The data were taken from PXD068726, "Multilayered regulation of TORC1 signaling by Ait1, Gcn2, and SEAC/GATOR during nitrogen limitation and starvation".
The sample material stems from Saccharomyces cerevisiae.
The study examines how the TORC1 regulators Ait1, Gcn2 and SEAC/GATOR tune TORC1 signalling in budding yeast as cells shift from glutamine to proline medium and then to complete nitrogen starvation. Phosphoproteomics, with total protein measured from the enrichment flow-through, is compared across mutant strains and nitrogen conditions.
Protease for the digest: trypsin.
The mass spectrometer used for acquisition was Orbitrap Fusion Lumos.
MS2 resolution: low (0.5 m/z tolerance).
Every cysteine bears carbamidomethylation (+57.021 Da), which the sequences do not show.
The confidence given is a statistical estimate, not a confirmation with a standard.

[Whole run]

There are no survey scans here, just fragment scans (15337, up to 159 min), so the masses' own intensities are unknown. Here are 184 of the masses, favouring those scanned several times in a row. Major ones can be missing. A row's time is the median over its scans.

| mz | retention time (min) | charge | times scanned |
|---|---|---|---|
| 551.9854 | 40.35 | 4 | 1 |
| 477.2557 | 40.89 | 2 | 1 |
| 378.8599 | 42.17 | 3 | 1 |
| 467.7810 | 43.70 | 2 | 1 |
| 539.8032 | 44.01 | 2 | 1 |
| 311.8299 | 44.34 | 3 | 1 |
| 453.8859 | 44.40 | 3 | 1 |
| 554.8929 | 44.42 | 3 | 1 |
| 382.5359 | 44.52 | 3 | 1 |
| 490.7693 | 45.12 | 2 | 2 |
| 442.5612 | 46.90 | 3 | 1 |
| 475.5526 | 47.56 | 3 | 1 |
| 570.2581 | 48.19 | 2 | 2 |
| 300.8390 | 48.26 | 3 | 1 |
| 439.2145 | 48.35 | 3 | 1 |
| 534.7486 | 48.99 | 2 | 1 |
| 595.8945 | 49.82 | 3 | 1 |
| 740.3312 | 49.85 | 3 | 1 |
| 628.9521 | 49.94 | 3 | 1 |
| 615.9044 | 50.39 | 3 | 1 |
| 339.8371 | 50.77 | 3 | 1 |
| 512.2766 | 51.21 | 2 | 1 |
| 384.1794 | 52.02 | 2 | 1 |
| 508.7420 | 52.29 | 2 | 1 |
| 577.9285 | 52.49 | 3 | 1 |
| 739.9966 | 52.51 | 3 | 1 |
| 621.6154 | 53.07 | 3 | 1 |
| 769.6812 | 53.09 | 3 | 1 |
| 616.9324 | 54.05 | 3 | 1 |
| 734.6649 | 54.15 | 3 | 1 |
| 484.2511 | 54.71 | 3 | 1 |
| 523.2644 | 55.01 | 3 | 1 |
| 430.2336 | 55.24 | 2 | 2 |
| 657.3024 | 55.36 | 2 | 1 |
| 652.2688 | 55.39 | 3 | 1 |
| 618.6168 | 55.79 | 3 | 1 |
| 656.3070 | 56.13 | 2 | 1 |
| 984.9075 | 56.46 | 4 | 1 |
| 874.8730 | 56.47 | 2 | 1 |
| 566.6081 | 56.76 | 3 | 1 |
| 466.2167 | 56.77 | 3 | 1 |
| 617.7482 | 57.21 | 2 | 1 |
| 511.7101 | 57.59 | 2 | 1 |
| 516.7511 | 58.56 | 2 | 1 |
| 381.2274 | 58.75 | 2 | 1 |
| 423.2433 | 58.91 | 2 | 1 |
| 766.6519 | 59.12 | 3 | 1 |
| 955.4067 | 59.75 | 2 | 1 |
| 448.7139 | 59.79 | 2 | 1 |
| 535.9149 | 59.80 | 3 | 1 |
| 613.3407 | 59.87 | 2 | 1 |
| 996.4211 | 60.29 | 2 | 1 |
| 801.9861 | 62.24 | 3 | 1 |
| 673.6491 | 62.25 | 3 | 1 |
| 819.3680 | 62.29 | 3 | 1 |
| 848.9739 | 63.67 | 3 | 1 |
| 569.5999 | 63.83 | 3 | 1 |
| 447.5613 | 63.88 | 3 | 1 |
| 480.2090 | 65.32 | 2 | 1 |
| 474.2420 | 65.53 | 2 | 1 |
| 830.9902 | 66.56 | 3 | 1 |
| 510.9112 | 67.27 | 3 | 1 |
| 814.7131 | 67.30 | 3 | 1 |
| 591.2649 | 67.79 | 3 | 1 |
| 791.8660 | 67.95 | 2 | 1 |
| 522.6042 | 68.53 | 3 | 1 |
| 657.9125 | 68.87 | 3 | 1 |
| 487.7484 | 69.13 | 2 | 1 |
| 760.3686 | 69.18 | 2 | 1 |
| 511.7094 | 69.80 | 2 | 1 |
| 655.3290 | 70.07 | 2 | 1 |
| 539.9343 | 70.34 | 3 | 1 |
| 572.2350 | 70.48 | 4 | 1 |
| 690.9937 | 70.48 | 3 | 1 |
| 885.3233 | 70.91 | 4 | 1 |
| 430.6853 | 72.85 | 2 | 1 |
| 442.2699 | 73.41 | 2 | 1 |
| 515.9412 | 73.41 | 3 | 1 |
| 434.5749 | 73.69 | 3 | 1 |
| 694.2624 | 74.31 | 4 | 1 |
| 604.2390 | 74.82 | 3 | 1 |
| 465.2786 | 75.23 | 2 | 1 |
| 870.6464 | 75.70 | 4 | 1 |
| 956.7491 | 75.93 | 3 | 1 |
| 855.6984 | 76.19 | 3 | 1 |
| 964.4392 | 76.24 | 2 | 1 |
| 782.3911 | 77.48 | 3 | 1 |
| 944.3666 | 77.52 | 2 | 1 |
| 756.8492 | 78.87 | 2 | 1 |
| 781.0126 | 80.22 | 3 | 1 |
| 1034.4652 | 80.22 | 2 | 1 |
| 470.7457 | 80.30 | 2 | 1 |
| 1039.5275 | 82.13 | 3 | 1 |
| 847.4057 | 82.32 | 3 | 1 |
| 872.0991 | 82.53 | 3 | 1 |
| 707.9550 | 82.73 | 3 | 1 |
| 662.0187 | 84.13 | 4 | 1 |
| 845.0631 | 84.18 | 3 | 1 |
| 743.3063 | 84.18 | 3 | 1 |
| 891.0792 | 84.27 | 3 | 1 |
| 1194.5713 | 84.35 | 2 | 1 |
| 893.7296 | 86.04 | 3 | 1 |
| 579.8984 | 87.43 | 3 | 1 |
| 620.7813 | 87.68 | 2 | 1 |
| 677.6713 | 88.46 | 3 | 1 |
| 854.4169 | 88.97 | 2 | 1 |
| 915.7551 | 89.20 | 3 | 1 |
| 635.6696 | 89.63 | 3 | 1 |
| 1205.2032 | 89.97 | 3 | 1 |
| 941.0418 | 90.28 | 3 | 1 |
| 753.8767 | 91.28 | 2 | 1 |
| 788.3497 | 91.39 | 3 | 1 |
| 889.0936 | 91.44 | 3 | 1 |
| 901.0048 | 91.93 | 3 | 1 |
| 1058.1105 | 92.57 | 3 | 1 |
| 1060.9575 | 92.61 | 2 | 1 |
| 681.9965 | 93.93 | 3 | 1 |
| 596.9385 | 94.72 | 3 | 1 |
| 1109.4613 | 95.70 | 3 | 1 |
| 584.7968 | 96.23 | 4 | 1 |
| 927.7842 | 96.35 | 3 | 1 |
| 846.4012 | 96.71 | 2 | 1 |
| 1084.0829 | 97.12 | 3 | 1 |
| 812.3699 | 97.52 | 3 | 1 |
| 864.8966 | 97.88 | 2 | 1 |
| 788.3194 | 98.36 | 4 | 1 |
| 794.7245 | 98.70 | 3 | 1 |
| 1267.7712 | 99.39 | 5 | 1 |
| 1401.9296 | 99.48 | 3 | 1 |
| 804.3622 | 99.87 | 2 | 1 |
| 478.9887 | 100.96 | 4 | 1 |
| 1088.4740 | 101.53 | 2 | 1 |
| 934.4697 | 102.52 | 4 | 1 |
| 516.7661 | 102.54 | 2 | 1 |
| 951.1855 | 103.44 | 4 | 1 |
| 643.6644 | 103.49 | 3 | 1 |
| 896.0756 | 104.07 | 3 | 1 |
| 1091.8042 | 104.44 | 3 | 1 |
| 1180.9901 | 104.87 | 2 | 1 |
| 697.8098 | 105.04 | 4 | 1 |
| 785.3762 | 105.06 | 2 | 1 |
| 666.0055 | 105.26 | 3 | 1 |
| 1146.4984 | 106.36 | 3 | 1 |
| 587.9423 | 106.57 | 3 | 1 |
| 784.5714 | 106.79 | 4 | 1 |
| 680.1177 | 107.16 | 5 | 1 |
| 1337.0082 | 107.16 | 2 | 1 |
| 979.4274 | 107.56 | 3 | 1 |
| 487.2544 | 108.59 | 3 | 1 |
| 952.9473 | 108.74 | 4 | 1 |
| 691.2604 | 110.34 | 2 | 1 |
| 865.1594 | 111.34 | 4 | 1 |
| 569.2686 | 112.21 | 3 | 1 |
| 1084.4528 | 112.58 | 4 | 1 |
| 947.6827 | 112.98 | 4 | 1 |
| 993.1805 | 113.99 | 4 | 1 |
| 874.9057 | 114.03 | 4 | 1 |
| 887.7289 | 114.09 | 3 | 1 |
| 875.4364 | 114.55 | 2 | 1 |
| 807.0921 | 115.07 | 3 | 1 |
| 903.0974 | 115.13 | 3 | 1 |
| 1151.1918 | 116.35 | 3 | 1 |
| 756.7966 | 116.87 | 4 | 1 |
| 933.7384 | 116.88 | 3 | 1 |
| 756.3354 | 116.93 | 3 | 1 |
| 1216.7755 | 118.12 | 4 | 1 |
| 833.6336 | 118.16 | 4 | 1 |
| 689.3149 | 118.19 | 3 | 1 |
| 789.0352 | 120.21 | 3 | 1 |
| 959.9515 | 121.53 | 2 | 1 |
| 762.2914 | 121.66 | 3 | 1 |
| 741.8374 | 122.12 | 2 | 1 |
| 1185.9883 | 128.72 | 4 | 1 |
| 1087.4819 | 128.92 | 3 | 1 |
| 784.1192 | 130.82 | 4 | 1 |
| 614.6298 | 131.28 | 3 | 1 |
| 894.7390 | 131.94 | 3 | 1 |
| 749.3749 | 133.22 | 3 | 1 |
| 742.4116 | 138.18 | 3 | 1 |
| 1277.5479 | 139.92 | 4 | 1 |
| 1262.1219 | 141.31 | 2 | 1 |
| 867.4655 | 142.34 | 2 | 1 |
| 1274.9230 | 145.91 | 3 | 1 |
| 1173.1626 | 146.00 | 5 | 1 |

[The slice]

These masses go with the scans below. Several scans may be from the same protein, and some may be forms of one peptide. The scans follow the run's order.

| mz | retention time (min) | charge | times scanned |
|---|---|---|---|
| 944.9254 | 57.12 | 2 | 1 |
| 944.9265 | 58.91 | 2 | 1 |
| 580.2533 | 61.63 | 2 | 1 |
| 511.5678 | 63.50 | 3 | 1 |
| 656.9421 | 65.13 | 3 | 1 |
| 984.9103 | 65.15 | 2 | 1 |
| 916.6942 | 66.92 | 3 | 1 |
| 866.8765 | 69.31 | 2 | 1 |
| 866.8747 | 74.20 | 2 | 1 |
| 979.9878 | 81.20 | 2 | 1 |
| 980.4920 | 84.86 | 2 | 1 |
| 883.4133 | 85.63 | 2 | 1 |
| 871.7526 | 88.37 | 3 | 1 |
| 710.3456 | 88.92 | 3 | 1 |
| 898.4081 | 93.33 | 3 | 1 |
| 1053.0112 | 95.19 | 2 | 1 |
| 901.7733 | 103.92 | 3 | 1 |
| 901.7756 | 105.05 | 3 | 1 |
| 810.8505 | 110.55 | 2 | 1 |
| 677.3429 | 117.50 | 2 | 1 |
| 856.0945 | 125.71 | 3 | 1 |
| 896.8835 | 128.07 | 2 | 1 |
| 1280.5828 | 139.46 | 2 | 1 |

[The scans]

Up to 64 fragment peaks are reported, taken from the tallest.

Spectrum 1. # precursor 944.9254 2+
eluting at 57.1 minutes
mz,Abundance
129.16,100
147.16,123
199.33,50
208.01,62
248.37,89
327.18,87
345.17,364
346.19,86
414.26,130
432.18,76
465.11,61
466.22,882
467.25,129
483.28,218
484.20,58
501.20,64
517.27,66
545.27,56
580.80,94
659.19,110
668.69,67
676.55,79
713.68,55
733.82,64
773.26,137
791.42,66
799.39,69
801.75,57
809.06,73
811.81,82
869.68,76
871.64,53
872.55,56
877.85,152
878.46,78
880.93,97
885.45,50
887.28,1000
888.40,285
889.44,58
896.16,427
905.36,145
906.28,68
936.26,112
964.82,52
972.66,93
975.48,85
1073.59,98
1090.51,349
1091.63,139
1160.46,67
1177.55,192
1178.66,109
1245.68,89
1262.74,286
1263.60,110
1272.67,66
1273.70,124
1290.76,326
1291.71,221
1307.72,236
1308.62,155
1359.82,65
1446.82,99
Marked peaks: y1 (147.16), y3 (345.17), y7 (799.39), b4 (432.18), b5 (545.27), b7 (773.26), b9 (975.48), b10 (1090.51), b11 (1177.55), b12 (1290.76), y3-H2O (327.18), b11-NH3 (1160.46), b12-H2O (1272.67), a1 (129.16), a5 (517.27), y4-H3PO4 or b4-H2O (414.26), p-H3PO4++ (896.16), p-H2O++ (936.26), b10 iso1 (1091.63), b11 iso1 (1178.66), b12 iso1 (1291.71)
Possible identities:
1. RSSTINNDSDSLSS[Phospho]PTK 90%
2. RSSTINNDSDSLS[Phospho]SPTK 5%
Positional isomers that this scan does not fully resolve.
Protein: Protein SSD1 (SSD1, P24276)

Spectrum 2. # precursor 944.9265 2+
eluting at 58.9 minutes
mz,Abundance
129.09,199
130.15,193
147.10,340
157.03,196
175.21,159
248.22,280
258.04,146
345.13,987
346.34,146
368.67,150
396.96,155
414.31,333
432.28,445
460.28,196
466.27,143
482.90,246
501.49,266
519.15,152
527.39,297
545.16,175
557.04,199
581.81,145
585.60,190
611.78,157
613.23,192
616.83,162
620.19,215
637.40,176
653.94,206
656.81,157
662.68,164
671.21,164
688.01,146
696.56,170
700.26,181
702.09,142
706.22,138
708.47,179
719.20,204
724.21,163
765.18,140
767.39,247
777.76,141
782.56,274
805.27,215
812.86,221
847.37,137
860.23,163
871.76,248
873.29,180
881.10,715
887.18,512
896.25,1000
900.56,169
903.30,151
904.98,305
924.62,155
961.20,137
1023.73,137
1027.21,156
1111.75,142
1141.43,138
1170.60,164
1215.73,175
Marked peaks: y1 (147.10), y2 (248.22), y3 (345.13), y4 (432.28), y5 (519.15), y7 (719.20), b10 (1170.60), b4-H3PO4 (414.31), b5-H3PO4 (527.39), a1 or y1-H2O (129.09), p-H3PO4++ (896.25)
Possible identities:
1. RSST[Phospho]INNDSDSLSSPTK 30%
2. RSSTINNDS[Phospho]DSLSSPTK 25%
3. RSS[Phospho]TINNDSDSLSSPTK 25%
4. RS[Phospho]STINNDSDSLSSPTK 15%
Positional isomers that this scan does not fully resolve.
Protein: Protein SSD1 (SSD1, P24276)

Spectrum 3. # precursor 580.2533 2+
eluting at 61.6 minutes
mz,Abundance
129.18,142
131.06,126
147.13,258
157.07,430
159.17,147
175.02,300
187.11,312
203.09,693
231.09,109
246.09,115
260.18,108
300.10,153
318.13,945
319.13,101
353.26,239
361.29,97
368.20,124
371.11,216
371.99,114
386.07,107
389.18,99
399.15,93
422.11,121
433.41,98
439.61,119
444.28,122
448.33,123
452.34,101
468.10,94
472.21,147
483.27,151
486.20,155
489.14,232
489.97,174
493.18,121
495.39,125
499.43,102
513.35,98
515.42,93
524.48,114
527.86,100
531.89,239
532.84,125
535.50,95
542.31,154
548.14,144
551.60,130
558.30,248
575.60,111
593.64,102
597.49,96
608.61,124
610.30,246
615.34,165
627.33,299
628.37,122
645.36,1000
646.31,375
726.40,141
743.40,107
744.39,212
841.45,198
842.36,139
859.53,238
Marked peaks: y1 (147.13), y2 (260.18), y3 (361.29), y4 (489.14), y6 (743.40), b2 (203.09), b3 (318.13), y1-H2O (129.18), y5-H3PO4 (558.30), y6-H3PO4 (645.36), y7-H3PO4 (744.39), y8-H3PO4 (859.53), b3-H2O (300.10), b4-H2O (399.15), b5-H2O (486.20), a2 (175.02), a4 (389.18), y6-H3PO4 iso1 (646.31)
Possible identities:
1. SDDVSS[Phospho]QTIK 80%
2. SDDVS[Phospho]SQTIK 15%
Positional isomers that this scan does not fully resolve.
Protein: SAGA complex subunit SPT7 (SPT7, P35177)

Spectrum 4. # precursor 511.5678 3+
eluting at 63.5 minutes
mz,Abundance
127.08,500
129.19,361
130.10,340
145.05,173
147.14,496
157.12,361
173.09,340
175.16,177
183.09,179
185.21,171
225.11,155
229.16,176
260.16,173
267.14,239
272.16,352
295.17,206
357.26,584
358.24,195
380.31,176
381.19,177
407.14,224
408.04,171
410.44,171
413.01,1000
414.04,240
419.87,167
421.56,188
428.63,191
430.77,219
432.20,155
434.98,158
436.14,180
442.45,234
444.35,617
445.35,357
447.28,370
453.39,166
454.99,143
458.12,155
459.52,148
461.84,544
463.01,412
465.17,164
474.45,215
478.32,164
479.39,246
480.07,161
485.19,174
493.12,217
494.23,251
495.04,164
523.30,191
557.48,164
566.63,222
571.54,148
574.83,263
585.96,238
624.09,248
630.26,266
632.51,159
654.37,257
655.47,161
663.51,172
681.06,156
Marked peaks: y1 (147.14), y2 (260.16), y3 (357.26), y4 (444.35), y6 (654.37), y9++ (523.30), y11++ (624.09), y12++ (681.06), b2 (173.09), y1-H2O (129.19), a2 (145.05), y3 iso1 (358.24)
Possible identities:
1. GDNNSSHS[Phospho]PISPLK 90%
2. GDNNSS[Phospho]HSPISPLK 5%
Positional isomers that this scan does not fully resolve.
Protein: Protein SGT1 (SGT1, Q08446)

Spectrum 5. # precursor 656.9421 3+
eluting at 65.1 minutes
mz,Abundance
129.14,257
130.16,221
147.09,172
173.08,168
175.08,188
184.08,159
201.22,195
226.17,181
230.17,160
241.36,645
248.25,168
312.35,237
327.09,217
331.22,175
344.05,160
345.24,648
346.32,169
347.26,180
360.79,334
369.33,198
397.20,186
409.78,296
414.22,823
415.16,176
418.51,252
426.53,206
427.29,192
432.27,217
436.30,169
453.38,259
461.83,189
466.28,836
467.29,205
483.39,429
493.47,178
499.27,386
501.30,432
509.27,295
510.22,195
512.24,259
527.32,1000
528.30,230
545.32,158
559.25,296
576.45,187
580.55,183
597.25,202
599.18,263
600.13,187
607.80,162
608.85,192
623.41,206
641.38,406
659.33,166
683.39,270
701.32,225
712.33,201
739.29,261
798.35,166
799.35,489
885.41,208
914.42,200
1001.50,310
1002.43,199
Against scan 1, the neutral mass is about 79.97 Da heavier. The peaks in common include scan 1's b4, b5, y1, y3 and y7.
Marked peaks: y1 (147.09), y2 (248.25), y3 (345.24), y4 (512.24), y5 (599.18), y6 (712.33), y7 (799.35), y8 (914.42), b3 (331.22), b4 (432.27), b5 (545.32), b6 (659.33), y2-H2O (230.17), y5-H3PO4 (501.30), y7-H3PO4 (701.32), b2-H2O (226.17), b5-H2O (527.32), b6-H2O (641.38), b11-H3PO4++ (580.55), a1 or y1-H2O (129.14), y4-H3PO4 or b4-H2O (414.22)
Possible identities:
1. RSSTINNDS[Phospho]DSLSS[Phospho]PTK 75%
2. RSST[Phospho]INNDSDSLS[Phospho]SPTK 5%
3. RS[Phospho]STINNDSDSLS[Phospho]SPTK 5%
Positional isomers that this scan does not fully resolve.
Protein: Protein SSD1 (SSD1, P24276)

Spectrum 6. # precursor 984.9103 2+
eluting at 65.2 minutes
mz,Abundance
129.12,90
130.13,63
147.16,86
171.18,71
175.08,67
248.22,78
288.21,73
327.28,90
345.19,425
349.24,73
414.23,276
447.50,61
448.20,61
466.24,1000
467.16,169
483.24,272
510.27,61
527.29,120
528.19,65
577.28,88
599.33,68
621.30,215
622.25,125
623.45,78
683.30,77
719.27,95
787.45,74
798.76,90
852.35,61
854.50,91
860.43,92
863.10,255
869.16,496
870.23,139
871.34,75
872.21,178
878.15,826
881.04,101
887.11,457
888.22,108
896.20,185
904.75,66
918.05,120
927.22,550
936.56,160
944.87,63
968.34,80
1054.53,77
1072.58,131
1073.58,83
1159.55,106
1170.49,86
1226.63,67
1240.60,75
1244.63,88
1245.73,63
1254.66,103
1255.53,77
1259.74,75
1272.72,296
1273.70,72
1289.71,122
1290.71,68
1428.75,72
Marked peaks: y1 (147.16), y2 (248.22), y3 (345.19), y5 (599.33), b8 (968.34), b10 (1170.49), y3-H2O (327.28), b5-H3PO4 (527.29), b10-H3PO4 (1072.58), b11-H3PO4 (1159.55), b11-NH3 (1240.60), b12-H3PO4 (1272.72), b16-H3PO4++ (863.10), a1 or y1-H2O (129.12), b4-H3PO4 or y4-H3PO4 (414.23), b10-H3PO4 iso1 (1073.58), b12-H3PO4 iso1 (1273.70)
Possible identities:
1. RS[Phospho]STINNDSDSLSS[Phospho]PTK 40%
2. RSS[Phospho]TINNDSDSLSS[Phospho]PTK 25%
3. RSST[Phospho]INNDSDSLSS[Phospho]PTK 15%
4. RSSTINNDS[Phospho]DSLSS[Phospho]PTK 10%
Positional isomers that this scan does not fully resolve.
Protein: Protein SSD1 (SSD1, P24276)

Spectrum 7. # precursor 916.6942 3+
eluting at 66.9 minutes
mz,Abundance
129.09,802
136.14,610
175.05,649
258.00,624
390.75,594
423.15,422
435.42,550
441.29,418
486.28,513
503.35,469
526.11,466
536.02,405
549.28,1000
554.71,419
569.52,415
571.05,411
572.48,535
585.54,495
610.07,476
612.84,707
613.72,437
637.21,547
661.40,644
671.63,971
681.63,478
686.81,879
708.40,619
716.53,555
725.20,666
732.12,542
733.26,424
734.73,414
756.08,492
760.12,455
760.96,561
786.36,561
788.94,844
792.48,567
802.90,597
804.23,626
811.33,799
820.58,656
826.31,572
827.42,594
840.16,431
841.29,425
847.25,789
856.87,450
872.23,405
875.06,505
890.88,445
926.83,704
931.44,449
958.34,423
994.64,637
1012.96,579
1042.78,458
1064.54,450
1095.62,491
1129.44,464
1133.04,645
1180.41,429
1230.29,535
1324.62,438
Marked peaks: -
Possible identities: not identified

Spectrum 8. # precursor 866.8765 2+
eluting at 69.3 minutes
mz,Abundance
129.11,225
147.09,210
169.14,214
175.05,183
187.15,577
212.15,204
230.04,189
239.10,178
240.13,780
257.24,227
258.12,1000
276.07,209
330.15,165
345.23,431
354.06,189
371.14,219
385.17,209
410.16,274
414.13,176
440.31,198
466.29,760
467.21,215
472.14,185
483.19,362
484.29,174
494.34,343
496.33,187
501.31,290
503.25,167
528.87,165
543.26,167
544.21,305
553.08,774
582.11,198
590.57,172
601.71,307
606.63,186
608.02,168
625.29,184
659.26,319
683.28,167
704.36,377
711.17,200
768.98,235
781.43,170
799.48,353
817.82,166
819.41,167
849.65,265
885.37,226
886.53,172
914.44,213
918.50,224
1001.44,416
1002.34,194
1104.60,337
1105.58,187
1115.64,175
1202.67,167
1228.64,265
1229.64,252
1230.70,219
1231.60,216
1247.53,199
Compared with scan 1, this peptide measures about 156.10 Da lighter. The peaks in common include that scan's y3 and y7. Shifted by that mass: that scan's b4 to 276.07 (b3 here), b9 to 819.41 (b8 here).
Marked peaks: y3 (345.23), y7 (799.48), y8 (914.44), y9 (1001.44), b2 (175.05), b3 (276.07), b5 (503.25), b8 (819.41), y1-H2O (129.11), y4-H3PO4 (414.13), y7-H2O (781.43), b3-H2O (258.12), b4-H2O (371.14), a7 (704.36), y1 or a2 (147.09), y5-H3PO4 or y9++ (501.31), p-H3PO4++ (817.82), y9 iso1 (1002.34)
Possible identities:
1. SSTINNDSDSLSS[Phospho]PTK 95%
Protein: Protein SSD1 (SSD1, P24276)

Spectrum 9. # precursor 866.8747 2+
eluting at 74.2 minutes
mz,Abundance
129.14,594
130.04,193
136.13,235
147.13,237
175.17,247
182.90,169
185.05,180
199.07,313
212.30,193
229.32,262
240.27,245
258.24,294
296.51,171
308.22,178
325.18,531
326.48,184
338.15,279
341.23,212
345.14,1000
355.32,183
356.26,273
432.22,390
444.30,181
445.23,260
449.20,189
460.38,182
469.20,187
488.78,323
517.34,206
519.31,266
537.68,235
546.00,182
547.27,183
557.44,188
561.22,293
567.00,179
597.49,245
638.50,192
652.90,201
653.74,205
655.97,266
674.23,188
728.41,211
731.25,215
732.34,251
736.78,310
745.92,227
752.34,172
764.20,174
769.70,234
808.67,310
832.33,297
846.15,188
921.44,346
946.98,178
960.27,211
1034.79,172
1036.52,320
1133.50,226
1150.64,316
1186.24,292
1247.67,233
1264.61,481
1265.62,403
Marked peaks: y1 (147.13), y3 (345.14), y4 (432.22), y5 (519.31), y9 (921.44), y10 (1036.52), y11 (1150.64), y12 (1264.61), b3 (356.26), b4 (469.20), y1-H2O (129.14), y11-NH3 (1133.50), b3-H3PO4 (258.24), b3-H2O (338.15), y12 iso1 (1265.62)
Possible identities:
1. SS[Phospho]TINNDSDSLSSPTK 35%
2. S[Phospho]STINNDSDSLSSPTK 35%
3. SST[Phospho]INNDSDSLSSPTK 30%
Positional isomers that this scan does not fully resolve.
Protein: Protein SSD1 (SSD1, P24276)

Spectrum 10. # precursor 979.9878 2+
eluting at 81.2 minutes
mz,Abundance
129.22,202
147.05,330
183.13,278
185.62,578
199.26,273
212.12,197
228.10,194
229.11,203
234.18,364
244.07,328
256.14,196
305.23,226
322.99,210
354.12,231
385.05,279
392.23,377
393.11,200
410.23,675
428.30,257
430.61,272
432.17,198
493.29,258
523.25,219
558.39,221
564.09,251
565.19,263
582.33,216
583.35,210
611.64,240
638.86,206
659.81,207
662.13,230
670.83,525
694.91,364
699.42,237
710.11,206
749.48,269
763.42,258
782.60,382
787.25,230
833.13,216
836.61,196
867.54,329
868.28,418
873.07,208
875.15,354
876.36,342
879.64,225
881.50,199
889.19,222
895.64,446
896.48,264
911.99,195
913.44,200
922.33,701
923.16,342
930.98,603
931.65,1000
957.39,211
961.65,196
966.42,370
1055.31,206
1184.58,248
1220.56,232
Marked peaks: y1 (147.05), y2 (234.18), y3 (305.23), y4 (392.23), y5 (493.29), y9 (879.64), y10 (966.42), b2 (228.10), b4 (428.30), b4-H2O (410.23), b6-H3PO4 (582.33), b7-H2O (749.48), b8-H3PO4 (782.60), b9-H3PO4 (895.64), a1 or y1-H2O (129.22), p-H3PO4++ (930.98), b9-H3PO4 iso1 (896.48)
Possible identities:
1. RALST[Phospho]ASLISSNGQTSASK 45%
2. RALS[Phospho]TASLISSNGQTSASK 25%
3. RALSTAS[Phospho]LISSNGQTSASK 25%
Positional isomers that this scan does not fully resolve.
Protein: Protein ROD1 (ROD1, Q02805)

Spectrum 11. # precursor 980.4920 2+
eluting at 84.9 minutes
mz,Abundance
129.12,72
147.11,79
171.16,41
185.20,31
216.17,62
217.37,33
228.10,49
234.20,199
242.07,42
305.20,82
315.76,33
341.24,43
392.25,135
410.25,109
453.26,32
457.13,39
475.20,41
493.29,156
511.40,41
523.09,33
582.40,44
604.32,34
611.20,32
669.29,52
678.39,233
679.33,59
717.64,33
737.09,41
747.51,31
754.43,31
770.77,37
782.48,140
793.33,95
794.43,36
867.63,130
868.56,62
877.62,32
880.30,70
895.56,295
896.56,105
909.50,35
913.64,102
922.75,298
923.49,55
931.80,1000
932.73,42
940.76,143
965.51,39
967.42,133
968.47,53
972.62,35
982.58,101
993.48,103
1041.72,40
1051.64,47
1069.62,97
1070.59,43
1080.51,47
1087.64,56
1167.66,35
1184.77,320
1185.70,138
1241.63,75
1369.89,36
Marked peaks: y1 (147.11), y2 (234.20), y3 (305.20), y4 (392.25), y5 (493.29), y7 (678.39), y8 (793.33), y10 (967.42), b2 (228.10), b3 (341.24), b9 (993.48), b11 (1167.66), y2-H2O (216.17), y6-NH3 (604.32), b4-H3PO4 (410.25), b5-H3PO4 (511.40), b6-H3PO4 (582.40), b7-H3PO4 (669.29), b8-H3PO4 (782.48), b9-H3PO4 (895.56), b10-H3PO4 (982.58), b11-H3PO4 (1069.62), b12-H3PO4 (1184.77), b13-H3PO4 (1241.63), a9 (965.51), p-H3PO4++ (931.80), y7 iso1 (679.33), y8 iso1 (794.43), b9-H3PO4 iso1 (896.56), y10 iso1 (968.47), b11-H3PO4 iso1 (1070.59), b12-H3PO4 iso1 (1185.70)
Possible identities:
1. RALS[Phospho]TASLISSN[Deamidated]GQTSASK 70%
2. RALS[Phospho]TASLISSNGQTSASK isolated at M+1 10%
3. RALST[Phospho]ASLISSNGQTSASK isolated at M+1 5%
Protein: Protein ROD1 (ROD1, Q02805)

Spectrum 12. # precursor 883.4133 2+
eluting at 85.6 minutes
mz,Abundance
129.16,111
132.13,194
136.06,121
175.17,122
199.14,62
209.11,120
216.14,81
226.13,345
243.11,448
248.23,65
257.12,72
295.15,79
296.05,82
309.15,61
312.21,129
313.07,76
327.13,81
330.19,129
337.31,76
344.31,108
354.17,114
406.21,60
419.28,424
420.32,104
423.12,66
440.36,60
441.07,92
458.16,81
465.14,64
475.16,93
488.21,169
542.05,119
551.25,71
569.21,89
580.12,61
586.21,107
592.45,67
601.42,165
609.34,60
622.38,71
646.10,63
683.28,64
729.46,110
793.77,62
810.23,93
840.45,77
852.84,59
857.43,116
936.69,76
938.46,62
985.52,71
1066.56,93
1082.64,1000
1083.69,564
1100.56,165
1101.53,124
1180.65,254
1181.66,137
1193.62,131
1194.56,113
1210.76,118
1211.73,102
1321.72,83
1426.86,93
Marked peaks: y1 (175.17), y3 (419.28), b2 (243.11), b3 (330.19), b4 (458.16), b6 (683.28), y4-H3PO4 (488.21), y5-H3PO4 (601.42), y6-H3PO4 (729.46), y7-H3PO4 (857.43), y7-NH3 (938.46), y8-H3PO4 (985.52), y8-NH3 (1066.56), y9-H3PO4 (1082.64), y10-H3PO4 (1210.76), b2-NH3 (226.13), b3-H2O (312.21), b4-H2O (440.36), b4-NH3 (441.07), y9-H3PO4++ or y8++ (542.05), y4-NH3 or b5-NH3 (569.21), y4 or b5 (586.21), b10 or y9 (1180.65), y3 iso1 (420.32), y10-H3PO4 iso1 (1211.73)
Possible identities:
1. NQSQQPQQQLS[Phospho]PFR 99%
Protein: Protein SSD1 (SSD1, P24276)

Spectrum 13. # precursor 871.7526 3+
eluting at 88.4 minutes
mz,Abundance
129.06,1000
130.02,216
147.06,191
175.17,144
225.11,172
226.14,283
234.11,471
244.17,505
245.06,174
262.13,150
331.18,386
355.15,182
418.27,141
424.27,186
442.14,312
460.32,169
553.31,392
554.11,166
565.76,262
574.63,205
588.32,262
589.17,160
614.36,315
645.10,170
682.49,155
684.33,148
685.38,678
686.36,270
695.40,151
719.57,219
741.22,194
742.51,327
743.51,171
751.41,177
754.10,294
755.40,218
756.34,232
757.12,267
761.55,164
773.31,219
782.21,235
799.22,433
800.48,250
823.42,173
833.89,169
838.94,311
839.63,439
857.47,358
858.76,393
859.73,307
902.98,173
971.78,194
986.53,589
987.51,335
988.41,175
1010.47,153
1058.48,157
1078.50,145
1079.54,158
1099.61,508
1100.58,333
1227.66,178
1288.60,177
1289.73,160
Marked peaks: y1 (147.06), y2 (244.17), y3 (331.18), y4 (460.32), y5 (588.32), y6 (685.38), y7 (756.34), y8 (857.47), y9 (986.53), y10 (1099.61), y11 (1227.66), y11++ (614.36), y13++ (719.57), b8 (799.22), y1-H2O (129.06), y2-H2O (226.14), y14-H3PO4++ (754.10), b11-H3PO4 (1078.50), b13-H3PO4 (1288.60), b13-H3PO4++ (645.10), a7 (684.33), p-H3PO4+++ (838.94), y6 iso1 (686.36), y9 iso1 (987.51), y10 iso1 (1100.58), b13-H3PO4 iso1 (1289.73)
Possible identities:
1. GDNNSSHSPIS[Phospho]PLKIETAPQESPK 99%
Protein: Protein SGT1 (SGT1, Q08446)

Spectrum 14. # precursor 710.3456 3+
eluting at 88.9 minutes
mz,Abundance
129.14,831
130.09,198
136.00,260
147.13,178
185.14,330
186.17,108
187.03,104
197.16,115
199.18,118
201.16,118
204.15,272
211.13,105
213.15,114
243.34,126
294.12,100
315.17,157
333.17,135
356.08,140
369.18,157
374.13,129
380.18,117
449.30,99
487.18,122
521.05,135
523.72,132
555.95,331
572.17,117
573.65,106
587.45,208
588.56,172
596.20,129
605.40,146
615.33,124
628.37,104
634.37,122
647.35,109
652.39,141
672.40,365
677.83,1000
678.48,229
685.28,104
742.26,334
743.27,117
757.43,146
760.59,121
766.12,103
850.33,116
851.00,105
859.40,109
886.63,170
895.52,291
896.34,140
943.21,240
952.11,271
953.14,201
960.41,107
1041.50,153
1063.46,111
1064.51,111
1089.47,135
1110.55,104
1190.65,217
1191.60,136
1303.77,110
Marked peaks: y1 (147.13), y2 (204.15), y3 (333.17), b5 (615.33), y1-H2O (129.14), y3-H2O (315.17), y9-H3PO4 (960.41), y10-H3PO4 (1089.47), y11-H3PO4 (1190.65), y12-H3PO4++ (652.39), y16-H3PO4++ (895.52), y17-H3PO4++ (952.11), b17-H3PO4++ (943.21), p-H3PO4+++ (677.83), y11-H3PO4 iso1 (1191.60)
Possible identities:
1. KLEEDILTESS[Phospho]RLSDEGK 70%
2. KLEEDILTES[Phospho]SRLSDEGK 25%
Positional isomers that this scan does not fully resolve.
Protein: Protein SGT1 (SGT1, Q08446)

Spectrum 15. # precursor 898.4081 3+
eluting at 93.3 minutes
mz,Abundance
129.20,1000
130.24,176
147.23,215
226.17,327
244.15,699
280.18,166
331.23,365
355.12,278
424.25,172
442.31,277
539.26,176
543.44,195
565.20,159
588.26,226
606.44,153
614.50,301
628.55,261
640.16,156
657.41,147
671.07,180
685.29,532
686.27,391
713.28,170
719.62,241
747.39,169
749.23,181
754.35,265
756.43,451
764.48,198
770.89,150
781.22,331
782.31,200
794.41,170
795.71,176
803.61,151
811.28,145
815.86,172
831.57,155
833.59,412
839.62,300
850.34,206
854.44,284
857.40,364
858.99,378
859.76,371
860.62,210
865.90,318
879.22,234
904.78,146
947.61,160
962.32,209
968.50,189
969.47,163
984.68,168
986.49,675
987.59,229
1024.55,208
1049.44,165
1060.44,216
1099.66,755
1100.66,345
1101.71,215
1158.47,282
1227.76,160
Marked peaks: y1 (147.23), y2 (244.15), y3 (331.23), y5 (588.26), y6 (685.29), y7 (756.43), y8 (857.40), y9 (986.49), y10 (1099.66), y11 (1227.76), y11++ (614.50), y12++ (671.07), y13++ (719.62), b8 (879.22), b15++ (854.44), y1-H2O (129.20), y2-H2O (226.17), y9-H2O (968.50), b8-H3PO4 (781.22), b11-H3PO4 (1158.47), b12-H3PO4++ or b11++ (628.55), y16-H3PO4++ or y15++ (858.99), p-H3PO4+++ (865.90), b8-H3PO4 iso1 (782.31), y9 iso1 (987.59), y10 iso1 (1100.66)
Possible identities:
1. GDNNS[Phospho]SHSPIS[Phospho]PLKIETAPQESPK 45%
2. GDNNSSHS[Phospho]PIS[Phospho]PLKIETAPQESPK 35%
3. GDNNSS[Phospho]HSPIS[Phospho]PLKIETAPQESPK 20%
Positional isomers that this scan does not fully resolve.
Protein: Protein SGT1 (SGT1, Q08446)

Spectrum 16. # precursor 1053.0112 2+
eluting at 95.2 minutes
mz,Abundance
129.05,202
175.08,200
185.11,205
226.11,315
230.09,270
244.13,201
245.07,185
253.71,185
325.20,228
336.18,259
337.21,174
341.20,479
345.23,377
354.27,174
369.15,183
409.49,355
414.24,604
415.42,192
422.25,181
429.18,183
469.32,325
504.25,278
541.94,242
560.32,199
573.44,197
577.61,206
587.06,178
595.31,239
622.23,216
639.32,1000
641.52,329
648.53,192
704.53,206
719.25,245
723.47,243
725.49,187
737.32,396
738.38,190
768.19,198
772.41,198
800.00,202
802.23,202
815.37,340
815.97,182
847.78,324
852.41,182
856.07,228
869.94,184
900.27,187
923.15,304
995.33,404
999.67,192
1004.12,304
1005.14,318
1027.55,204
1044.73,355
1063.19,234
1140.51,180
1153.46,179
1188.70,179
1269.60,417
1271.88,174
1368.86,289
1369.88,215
Marked peaks: y3 (345.23), y6 (737.32), b2 (226.11), b3 (354.27), b4 (469.32), b9 (1027.55), b10 (1140.51), b11 (1269.60), y1-H2O (129.05), y2-H2O (230.09), y4-H3PO4 (414.24), y5-H2O (622.23), y6-H3PO4 (639.32), y6-H2O (719.25), y12-H2O++ (704.53), b3-H2O (336.18), p-H3PO4++ (1004.12), y4-H3PO4 iso1 (415.42)
Possible identities:
1. KPQDPNFEAIEVPQS[Phospho]PTK 98%
Protein: Minichromosome maintenance protein 10 (MCM10, P32354)

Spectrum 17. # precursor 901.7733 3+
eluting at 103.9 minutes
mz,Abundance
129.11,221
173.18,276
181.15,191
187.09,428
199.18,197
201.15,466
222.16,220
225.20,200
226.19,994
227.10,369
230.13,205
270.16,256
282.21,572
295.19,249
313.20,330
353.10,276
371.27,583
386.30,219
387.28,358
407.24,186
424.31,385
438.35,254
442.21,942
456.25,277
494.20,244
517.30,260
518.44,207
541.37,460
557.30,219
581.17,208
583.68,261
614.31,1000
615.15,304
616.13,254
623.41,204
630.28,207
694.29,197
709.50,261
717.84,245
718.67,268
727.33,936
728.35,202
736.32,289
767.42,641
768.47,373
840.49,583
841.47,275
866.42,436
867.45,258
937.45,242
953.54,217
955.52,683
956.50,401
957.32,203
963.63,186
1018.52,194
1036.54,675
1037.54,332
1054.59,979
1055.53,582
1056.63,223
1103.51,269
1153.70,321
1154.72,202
Marked peaks: y3 (371.27), y4 (442.21), y5 (557.30), y6 (614.31), y7 (727.33), y8 (840.49), y9 (955.52), y10 (1054.59), y11 (1153.70), y16+++ (581.17), b2 (187.09), b4 (387.28), b8 (866.42), y1-H2O (129.11), y9-H2O (937.45), b3-H2O (282.21), b5-H3PO4 (456.25), b19-H2O++ or y10-H2O (1036.54), y6 iso1 (615.15), y7 iso1 (728.35), y8 iso1 (841.47), b8 iso1 (867.45), y9 iso1 (956.50), y10 iso1 (1055.53), y11 iso1 (1154.72)
Possible identities:
1. VSLSS[Phospho]PKSPQENDTVVDILGDAHSK 50%
2. VSLSSPKS[Phospho]PQENDTVVDILGDAHSK 45%
Positional isomers that this scan does not fully resolve.
Protein: ADP-ribosylation factor-binding protein GGA1 (GGA1, Q06336)

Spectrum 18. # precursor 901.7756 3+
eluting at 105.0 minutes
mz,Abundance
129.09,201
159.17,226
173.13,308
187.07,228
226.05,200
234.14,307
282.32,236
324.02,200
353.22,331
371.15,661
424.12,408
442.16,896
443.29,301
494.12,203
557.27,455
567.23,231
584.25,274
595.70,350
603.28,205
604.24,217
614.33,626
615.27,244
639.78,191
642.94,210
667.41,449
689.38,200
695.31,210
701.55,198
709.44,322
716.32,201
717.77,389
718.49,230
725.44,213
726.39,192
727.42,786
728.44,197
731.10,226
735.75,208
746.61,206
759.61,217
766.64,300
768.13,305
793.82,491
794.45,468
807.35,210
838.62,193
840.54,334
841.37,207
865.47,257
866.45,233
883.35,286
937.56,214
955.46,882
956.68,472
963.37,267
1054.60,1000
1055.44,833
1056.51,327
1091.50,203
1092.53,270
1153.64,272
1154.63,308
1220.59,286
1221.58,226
Marked peaks: y2 (234.14), y3 (371.15), y4 (442.16), y5 (557.27), y6 (614.33), y7 (727.42), y8 (840.54), y9 (955.46), y10 (1054.60), y11 (1153.64), b2 (187.07), b10 (1091.50), b11 (1220.59), b13++ (725.44), y1-H2O (129.09), y9-H2O (937.56), b9-H3PO4 (865.47), b13-H2O++ (716.32), b17-H3PO4++ (883.35), a2 (159.17), y15++ or y23-H3PO4+++ (807.35), b9 or y18++ (963.37), y4 iso1 (443.29), y6 iso1 (615.27), y7 iso1 (728.44), y8 iso1 (841.37), y10 iso1 (1055.44), b11 iso1 (1221.58)
Possible identities:
1. VSLSS[Phospho]PKSPQENDTVVDILGDAHSK 60%
2. VSLSSPKS[Phospho]PQENDTVVDILGDAHSK 20%
3. VSLS[Phospho]SPKSPQENDTVVDILGDAHSK 15%
Positional isomers that this scan does not fully resolve.
Protein: ADP-ribosylation factor-binding protein GGA1 (GGA1, Q06336)

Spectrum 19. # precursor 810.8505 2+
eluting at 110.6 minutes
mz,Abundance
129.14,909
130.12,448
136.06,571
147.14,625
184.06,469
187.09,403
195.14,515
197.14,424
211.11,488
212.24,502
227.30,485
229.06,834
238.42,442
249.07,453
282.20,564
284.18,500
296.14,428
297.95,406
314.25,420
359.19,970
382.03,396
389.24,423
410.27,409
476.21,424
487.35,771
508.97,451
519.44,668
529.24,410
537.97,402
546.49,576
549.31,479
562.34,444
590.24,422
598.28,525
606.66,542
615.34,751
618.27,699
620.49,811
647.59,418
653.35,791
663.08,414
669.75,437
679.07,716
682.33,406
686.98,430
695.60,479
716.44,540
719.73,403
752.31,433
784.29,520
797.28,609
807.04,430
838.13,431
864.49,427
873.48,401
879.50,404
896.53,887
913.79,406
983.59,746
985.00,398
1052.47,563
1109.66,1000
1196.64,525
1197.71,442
Marked peaks: y3 (359.19), y4 (487.35), y5 (615.34), b2 (229.06), y8-H3PO4 (896.53), y9-H3PO4 (983.59), b2-H2O (211.11), b3-H3PO4 (297.95), b6-H3PO4 (529.24)
Possible identities:
1. NNS[Phospho]GSSVS[Phospho]LQQLAR 60%
2. NNSGS[Phospho]SVS[Phospho]LQQLAR 30%
Positional isomers that this scan does not fully resolve.
Protein: Protein ROD1 (ROD1, Q02805)

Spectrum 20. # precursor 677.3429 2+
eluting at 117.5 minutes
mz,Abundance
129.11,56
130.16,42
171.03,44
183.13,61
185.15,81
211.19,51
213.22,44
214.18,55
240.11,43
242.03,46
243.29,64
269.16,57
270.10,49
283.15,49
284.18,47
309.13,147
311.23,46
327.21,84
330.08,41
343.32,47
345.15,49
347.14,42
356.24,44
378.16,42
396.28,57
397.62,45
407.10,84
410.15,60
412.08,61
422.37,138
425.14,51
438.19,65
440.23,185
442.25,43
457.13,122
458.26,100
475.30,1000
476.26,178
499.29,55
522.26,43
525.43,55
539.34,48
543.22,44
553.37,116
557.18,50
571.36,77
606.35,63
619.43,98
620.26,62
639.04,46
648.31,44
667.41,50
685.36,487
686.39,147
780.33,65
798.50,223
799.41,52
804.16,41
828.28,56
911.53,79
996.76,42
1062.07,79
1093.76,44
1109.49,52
Marked peaks: y4 (378.16), y5 (475.30), y7 (685.36), y8 (798.50), y9 (911.53), b2 (269.16), b3 (356.24), y1-H2O (129.11), y5-H2O (457.13), y7-H2O (667.41), b2-H3PO4 (171.03), b4-H3PO4 (345.15), b4-H2O (425.14), b12-H3PO4 (1109.49), y5 iso1 (476.26), y7 iso1 (686.39), y8 iso1 (799.41)
Possible identities:
1. S[Phospho]TSSLLPLPGSSK 60%
2. ST[Phospho]SSLLPLPGSSK 30%
3. STSS[Phospho]LLPLPGSSK 5%
Positional isomers that this scan does not fully resolve.
Protein: Protein ROD1 (ROD1, Q02805)

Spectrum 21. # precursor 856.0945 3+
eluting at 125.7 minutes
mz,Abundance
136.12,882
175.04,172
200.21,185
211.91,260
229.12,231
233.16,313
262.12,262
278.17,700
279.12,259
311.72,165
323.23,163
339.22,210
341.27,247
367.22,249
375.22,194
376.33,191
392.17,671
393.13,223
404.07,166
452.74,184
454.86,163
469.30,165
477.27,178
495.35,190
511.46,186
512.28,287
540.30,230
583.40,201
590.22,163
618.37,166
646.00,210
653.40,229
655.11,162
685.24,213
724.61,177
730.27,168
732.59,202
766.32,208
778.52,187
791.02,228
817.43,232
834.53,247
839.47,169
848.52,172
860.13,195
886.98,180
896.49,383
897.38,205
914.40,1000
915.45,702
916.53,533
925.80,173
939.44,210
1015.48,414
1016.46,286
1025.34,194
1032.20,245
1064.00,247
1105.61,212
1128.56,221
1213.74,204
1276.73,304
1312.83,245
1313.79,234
Marked peaks: y1 (175.04), y2 (262.12), y3 (375.22), y4 (512.28), y5 (583.40), y6 (730.27), y7 (817.43), y8 (914.40), y9 (1015.48), y10 (1128.56), y12 (1312.83), b2 (278.17), b3 (392.17), b5 (618.37), y8-H2O (896.49), a4 (477.27), imm. Y (136.12), b3 iso1 (393.13), y8-H2O iso1 (897.38), y8 iso1 (915.45), y9 iso1 (1016.46), y12 iso1 (1313.79)
Possible identities:
1. YNNIINAGLNS[Phospho]PSLTPSFAHLSR 90%
2. YNNIINAGLNSPS[Phospho]LTPSFAHLSR 5%
Positional isomers that this scan does not fully resolve.
Protein: Protein ROD1 (ROD1, Q02805)

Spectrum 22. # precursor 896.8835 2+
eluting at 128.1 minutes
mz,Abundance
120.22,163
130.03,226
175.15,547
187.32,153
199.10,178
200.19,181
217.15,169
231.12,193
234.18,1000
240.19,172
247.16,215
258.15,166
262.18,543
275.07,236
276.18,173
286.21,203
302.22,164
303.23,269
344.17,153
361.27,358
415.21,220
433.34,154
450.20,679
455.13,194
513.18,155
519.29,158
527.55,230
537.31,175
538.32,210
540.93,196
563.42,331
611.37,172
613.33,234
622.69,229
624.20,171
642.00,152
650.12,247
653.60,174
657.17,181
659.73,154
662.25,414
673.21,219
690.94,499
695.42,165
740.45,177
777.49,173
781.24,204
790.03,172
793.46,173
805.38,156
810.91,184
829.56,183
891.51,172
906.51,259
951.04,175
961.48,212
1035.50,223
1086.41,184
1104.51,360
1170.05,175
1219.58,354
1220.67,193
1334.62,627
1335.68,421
Marked peaks: y1 (175.15), y2 (303.23), y3 (450.20), y4 (563.42), y5 (662.25), y6 (777.49), y7 (906.51), y8 (1035.50), b2 (262.18), b3 (361.27), y2-NH3 (286.21), y3-NH3 (433.34), y9-H3PO4 (1104.51), y10-H3PO4 (1219.58), y11-H3PO4 (1334.62), b3-NH3 (344.17), a2 (234.18), imm. F (120.22), y10-H3PO4 iso1 (1220.67), y11-H3PO4 iso1 (1335.68)
Possible identities:
1. NFVDDS[Phospho]EEDVIFQR 99%
Protein: Protein ROD1 (ROD1, Q02805)

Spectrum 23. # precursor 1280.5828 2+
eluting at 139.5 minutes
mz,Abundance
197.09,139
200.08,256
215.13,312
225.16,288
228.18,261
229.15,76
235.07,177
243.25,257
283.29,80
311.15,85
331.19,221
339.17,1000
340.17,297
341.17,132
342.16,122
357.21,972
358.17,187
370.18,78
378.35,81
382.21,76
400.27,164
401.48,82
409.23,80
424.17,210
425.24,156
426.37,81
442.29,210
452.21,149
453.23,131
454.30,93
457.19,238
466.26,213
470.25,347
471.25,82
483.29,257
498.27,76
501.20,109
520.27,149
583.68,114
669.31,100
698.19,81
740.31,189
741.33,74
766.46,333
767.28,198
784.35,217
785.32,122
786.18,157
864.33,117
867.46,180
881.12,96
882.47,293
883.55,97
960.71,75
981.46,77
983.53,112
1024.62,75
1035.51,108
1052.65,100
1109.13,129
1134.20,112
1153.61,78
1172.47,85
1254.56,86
Marked peaks: y3 (331.19), y4 (498.27), y6 (698.19), y7 (785.32), y8 (882.47), y9 (983.53), b2 (243.25), b3 (357.21), b4 (470.25), y4-H3PO4 (400.27), y5-H3PO4 (501.20), b2-H2O (225.16), b3-H2O (339.17), b4-H2O (452.21), b10-H2O (1172.47), a2 (215.13), a4 (442.29), b3 iso1 (358.17), b4 iso1 (471.25), y8 iso1 (883.55)
Possible identities:
1. ELNLIDFDDDTTANTPSVTS[Phospho]PSK 98%
Protein: ADP-ribosylation factor-binding protein GGA1 (GGA1, Q06336)

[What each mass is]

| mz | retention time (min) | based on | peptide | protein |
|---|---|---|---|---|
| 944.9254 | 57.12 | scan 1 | RSSTINNDSDSLSS[Phospho]PTK (site uncertain) | SSD1 |
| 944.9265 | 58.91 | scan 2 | RSST[Phospho]INNDSDSLSSPTK (site uncertain) | SSD1 |
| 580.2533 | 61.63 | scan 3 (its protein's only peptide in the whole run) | SDDVSS[Phospho]QTIK (site uncertain) | SPT7 (rests on one peptide) |
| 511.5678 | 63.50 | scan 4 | GDNNSSHS[Phospho]PISPLK (site uncertain) | SGT1 |
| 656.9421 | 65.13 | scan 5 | RSSTINNDS[Phospho]DSLSS[Phospho]PTK (site uncertain) | SSD1 |
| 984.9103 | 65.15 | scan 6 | RS[Phospho]STINNDSDSLSS[Phospho]PTK (site uncertain) | SSD1 |
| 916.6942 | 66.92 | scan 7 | not assigned | - |
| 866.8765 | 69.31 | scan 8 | SSTINNDSDSLSS[Phospho]PTK | SSD1 |
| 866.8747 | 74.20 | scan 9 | SS[Phospho]TINNDSDSLSSPTK (site uncertain) | SSD1 |
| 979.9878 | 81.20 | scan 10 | RALST[Phospho]ASLISSNGQTSASK (site uncertain) | ROD1 |
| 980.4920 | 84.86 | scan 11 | RALS[Phospho]TASLISSN[Deamidated]GQTSASK (modification uncertain) | ROD1 |
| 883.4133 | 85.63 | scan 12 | NQSQQPQQQLS[Phospho]PFR | SSD1 |
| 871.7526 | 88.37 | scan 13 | GDNNSSHSPIS[Phospho]PLKIETAPQESPK | SGT1 |
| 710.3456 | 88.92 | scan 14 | KLEEDILTESS[Phospho]RLSDEGK (site uncertain) | SGT1 |
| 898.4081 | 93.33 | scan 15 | GDNNS[Phospho]SHSPIS[Phospho]PLKIETAPQESPK (site uncertain) | SGT1 |
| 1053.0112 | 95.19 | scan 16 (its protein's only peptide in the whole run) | KPQDPNFEAIEVPQS[Phospho]PTK | MCM10 (rests on one peptide) |
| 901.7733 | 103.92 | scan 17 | VSLSS[Phospho]PKSPQENDTVVDILGDAHSK (site uncertain) | GGA1 |
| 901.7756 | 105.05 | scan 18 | VSLSS[Phospho]PKSPQENDTVVDILGDAHSK (site uncertain) | GGA1 |
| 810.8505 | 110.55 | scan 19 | NNS[Phospho]GSSVS[Phospho]LQQLAR (site uncertain) | ROD1 |
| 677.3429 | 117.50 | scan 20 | S[Phospho]TSSLLPLPGSSK (site uncertain) | ROD1 |
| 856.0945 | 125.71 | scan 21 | YNNIINAGLNS[Phospho]PSLTPSFAHLSR (site uncertain) | ROD1 |
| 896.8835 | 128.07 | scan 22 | NFVDDS[Phospho]EEDVIFQR | ROD1 |
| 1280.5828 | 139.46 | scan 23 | ELNLIDFDDDTTANTPSVTS[Phospho]PSK | GGA1 |

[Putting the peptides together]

- Scans 1, 2, 5, 6, 8, 9 and 12: 3 peptides of Protein SSD1 (SSD1, P24276). These scans cover residues 276-289 and 479-495 of its 1250 residues.
- Scans 4, 13, 14 and 15: 3 peptides of Protein SGT1 (SGT1, Q08446). These scans cover residues 161-184 and 275-292 of its 395 residues.
- Scans 10, 11, 19, 20, 21 and 22: 5 peptides of Protein ROD1 (ROD1, Q02805). These scans cover residues 135-153, 431-444, 592-614, 684-696 and 718-731 of its 837 residues.
- Scans 17, 18 and 23: 2 peptides of ADP-ribosylation factor-binding protein GGA1 (GGA1, Q06336). These scans cover residues 334-356 and 371-395 of its 557 residues.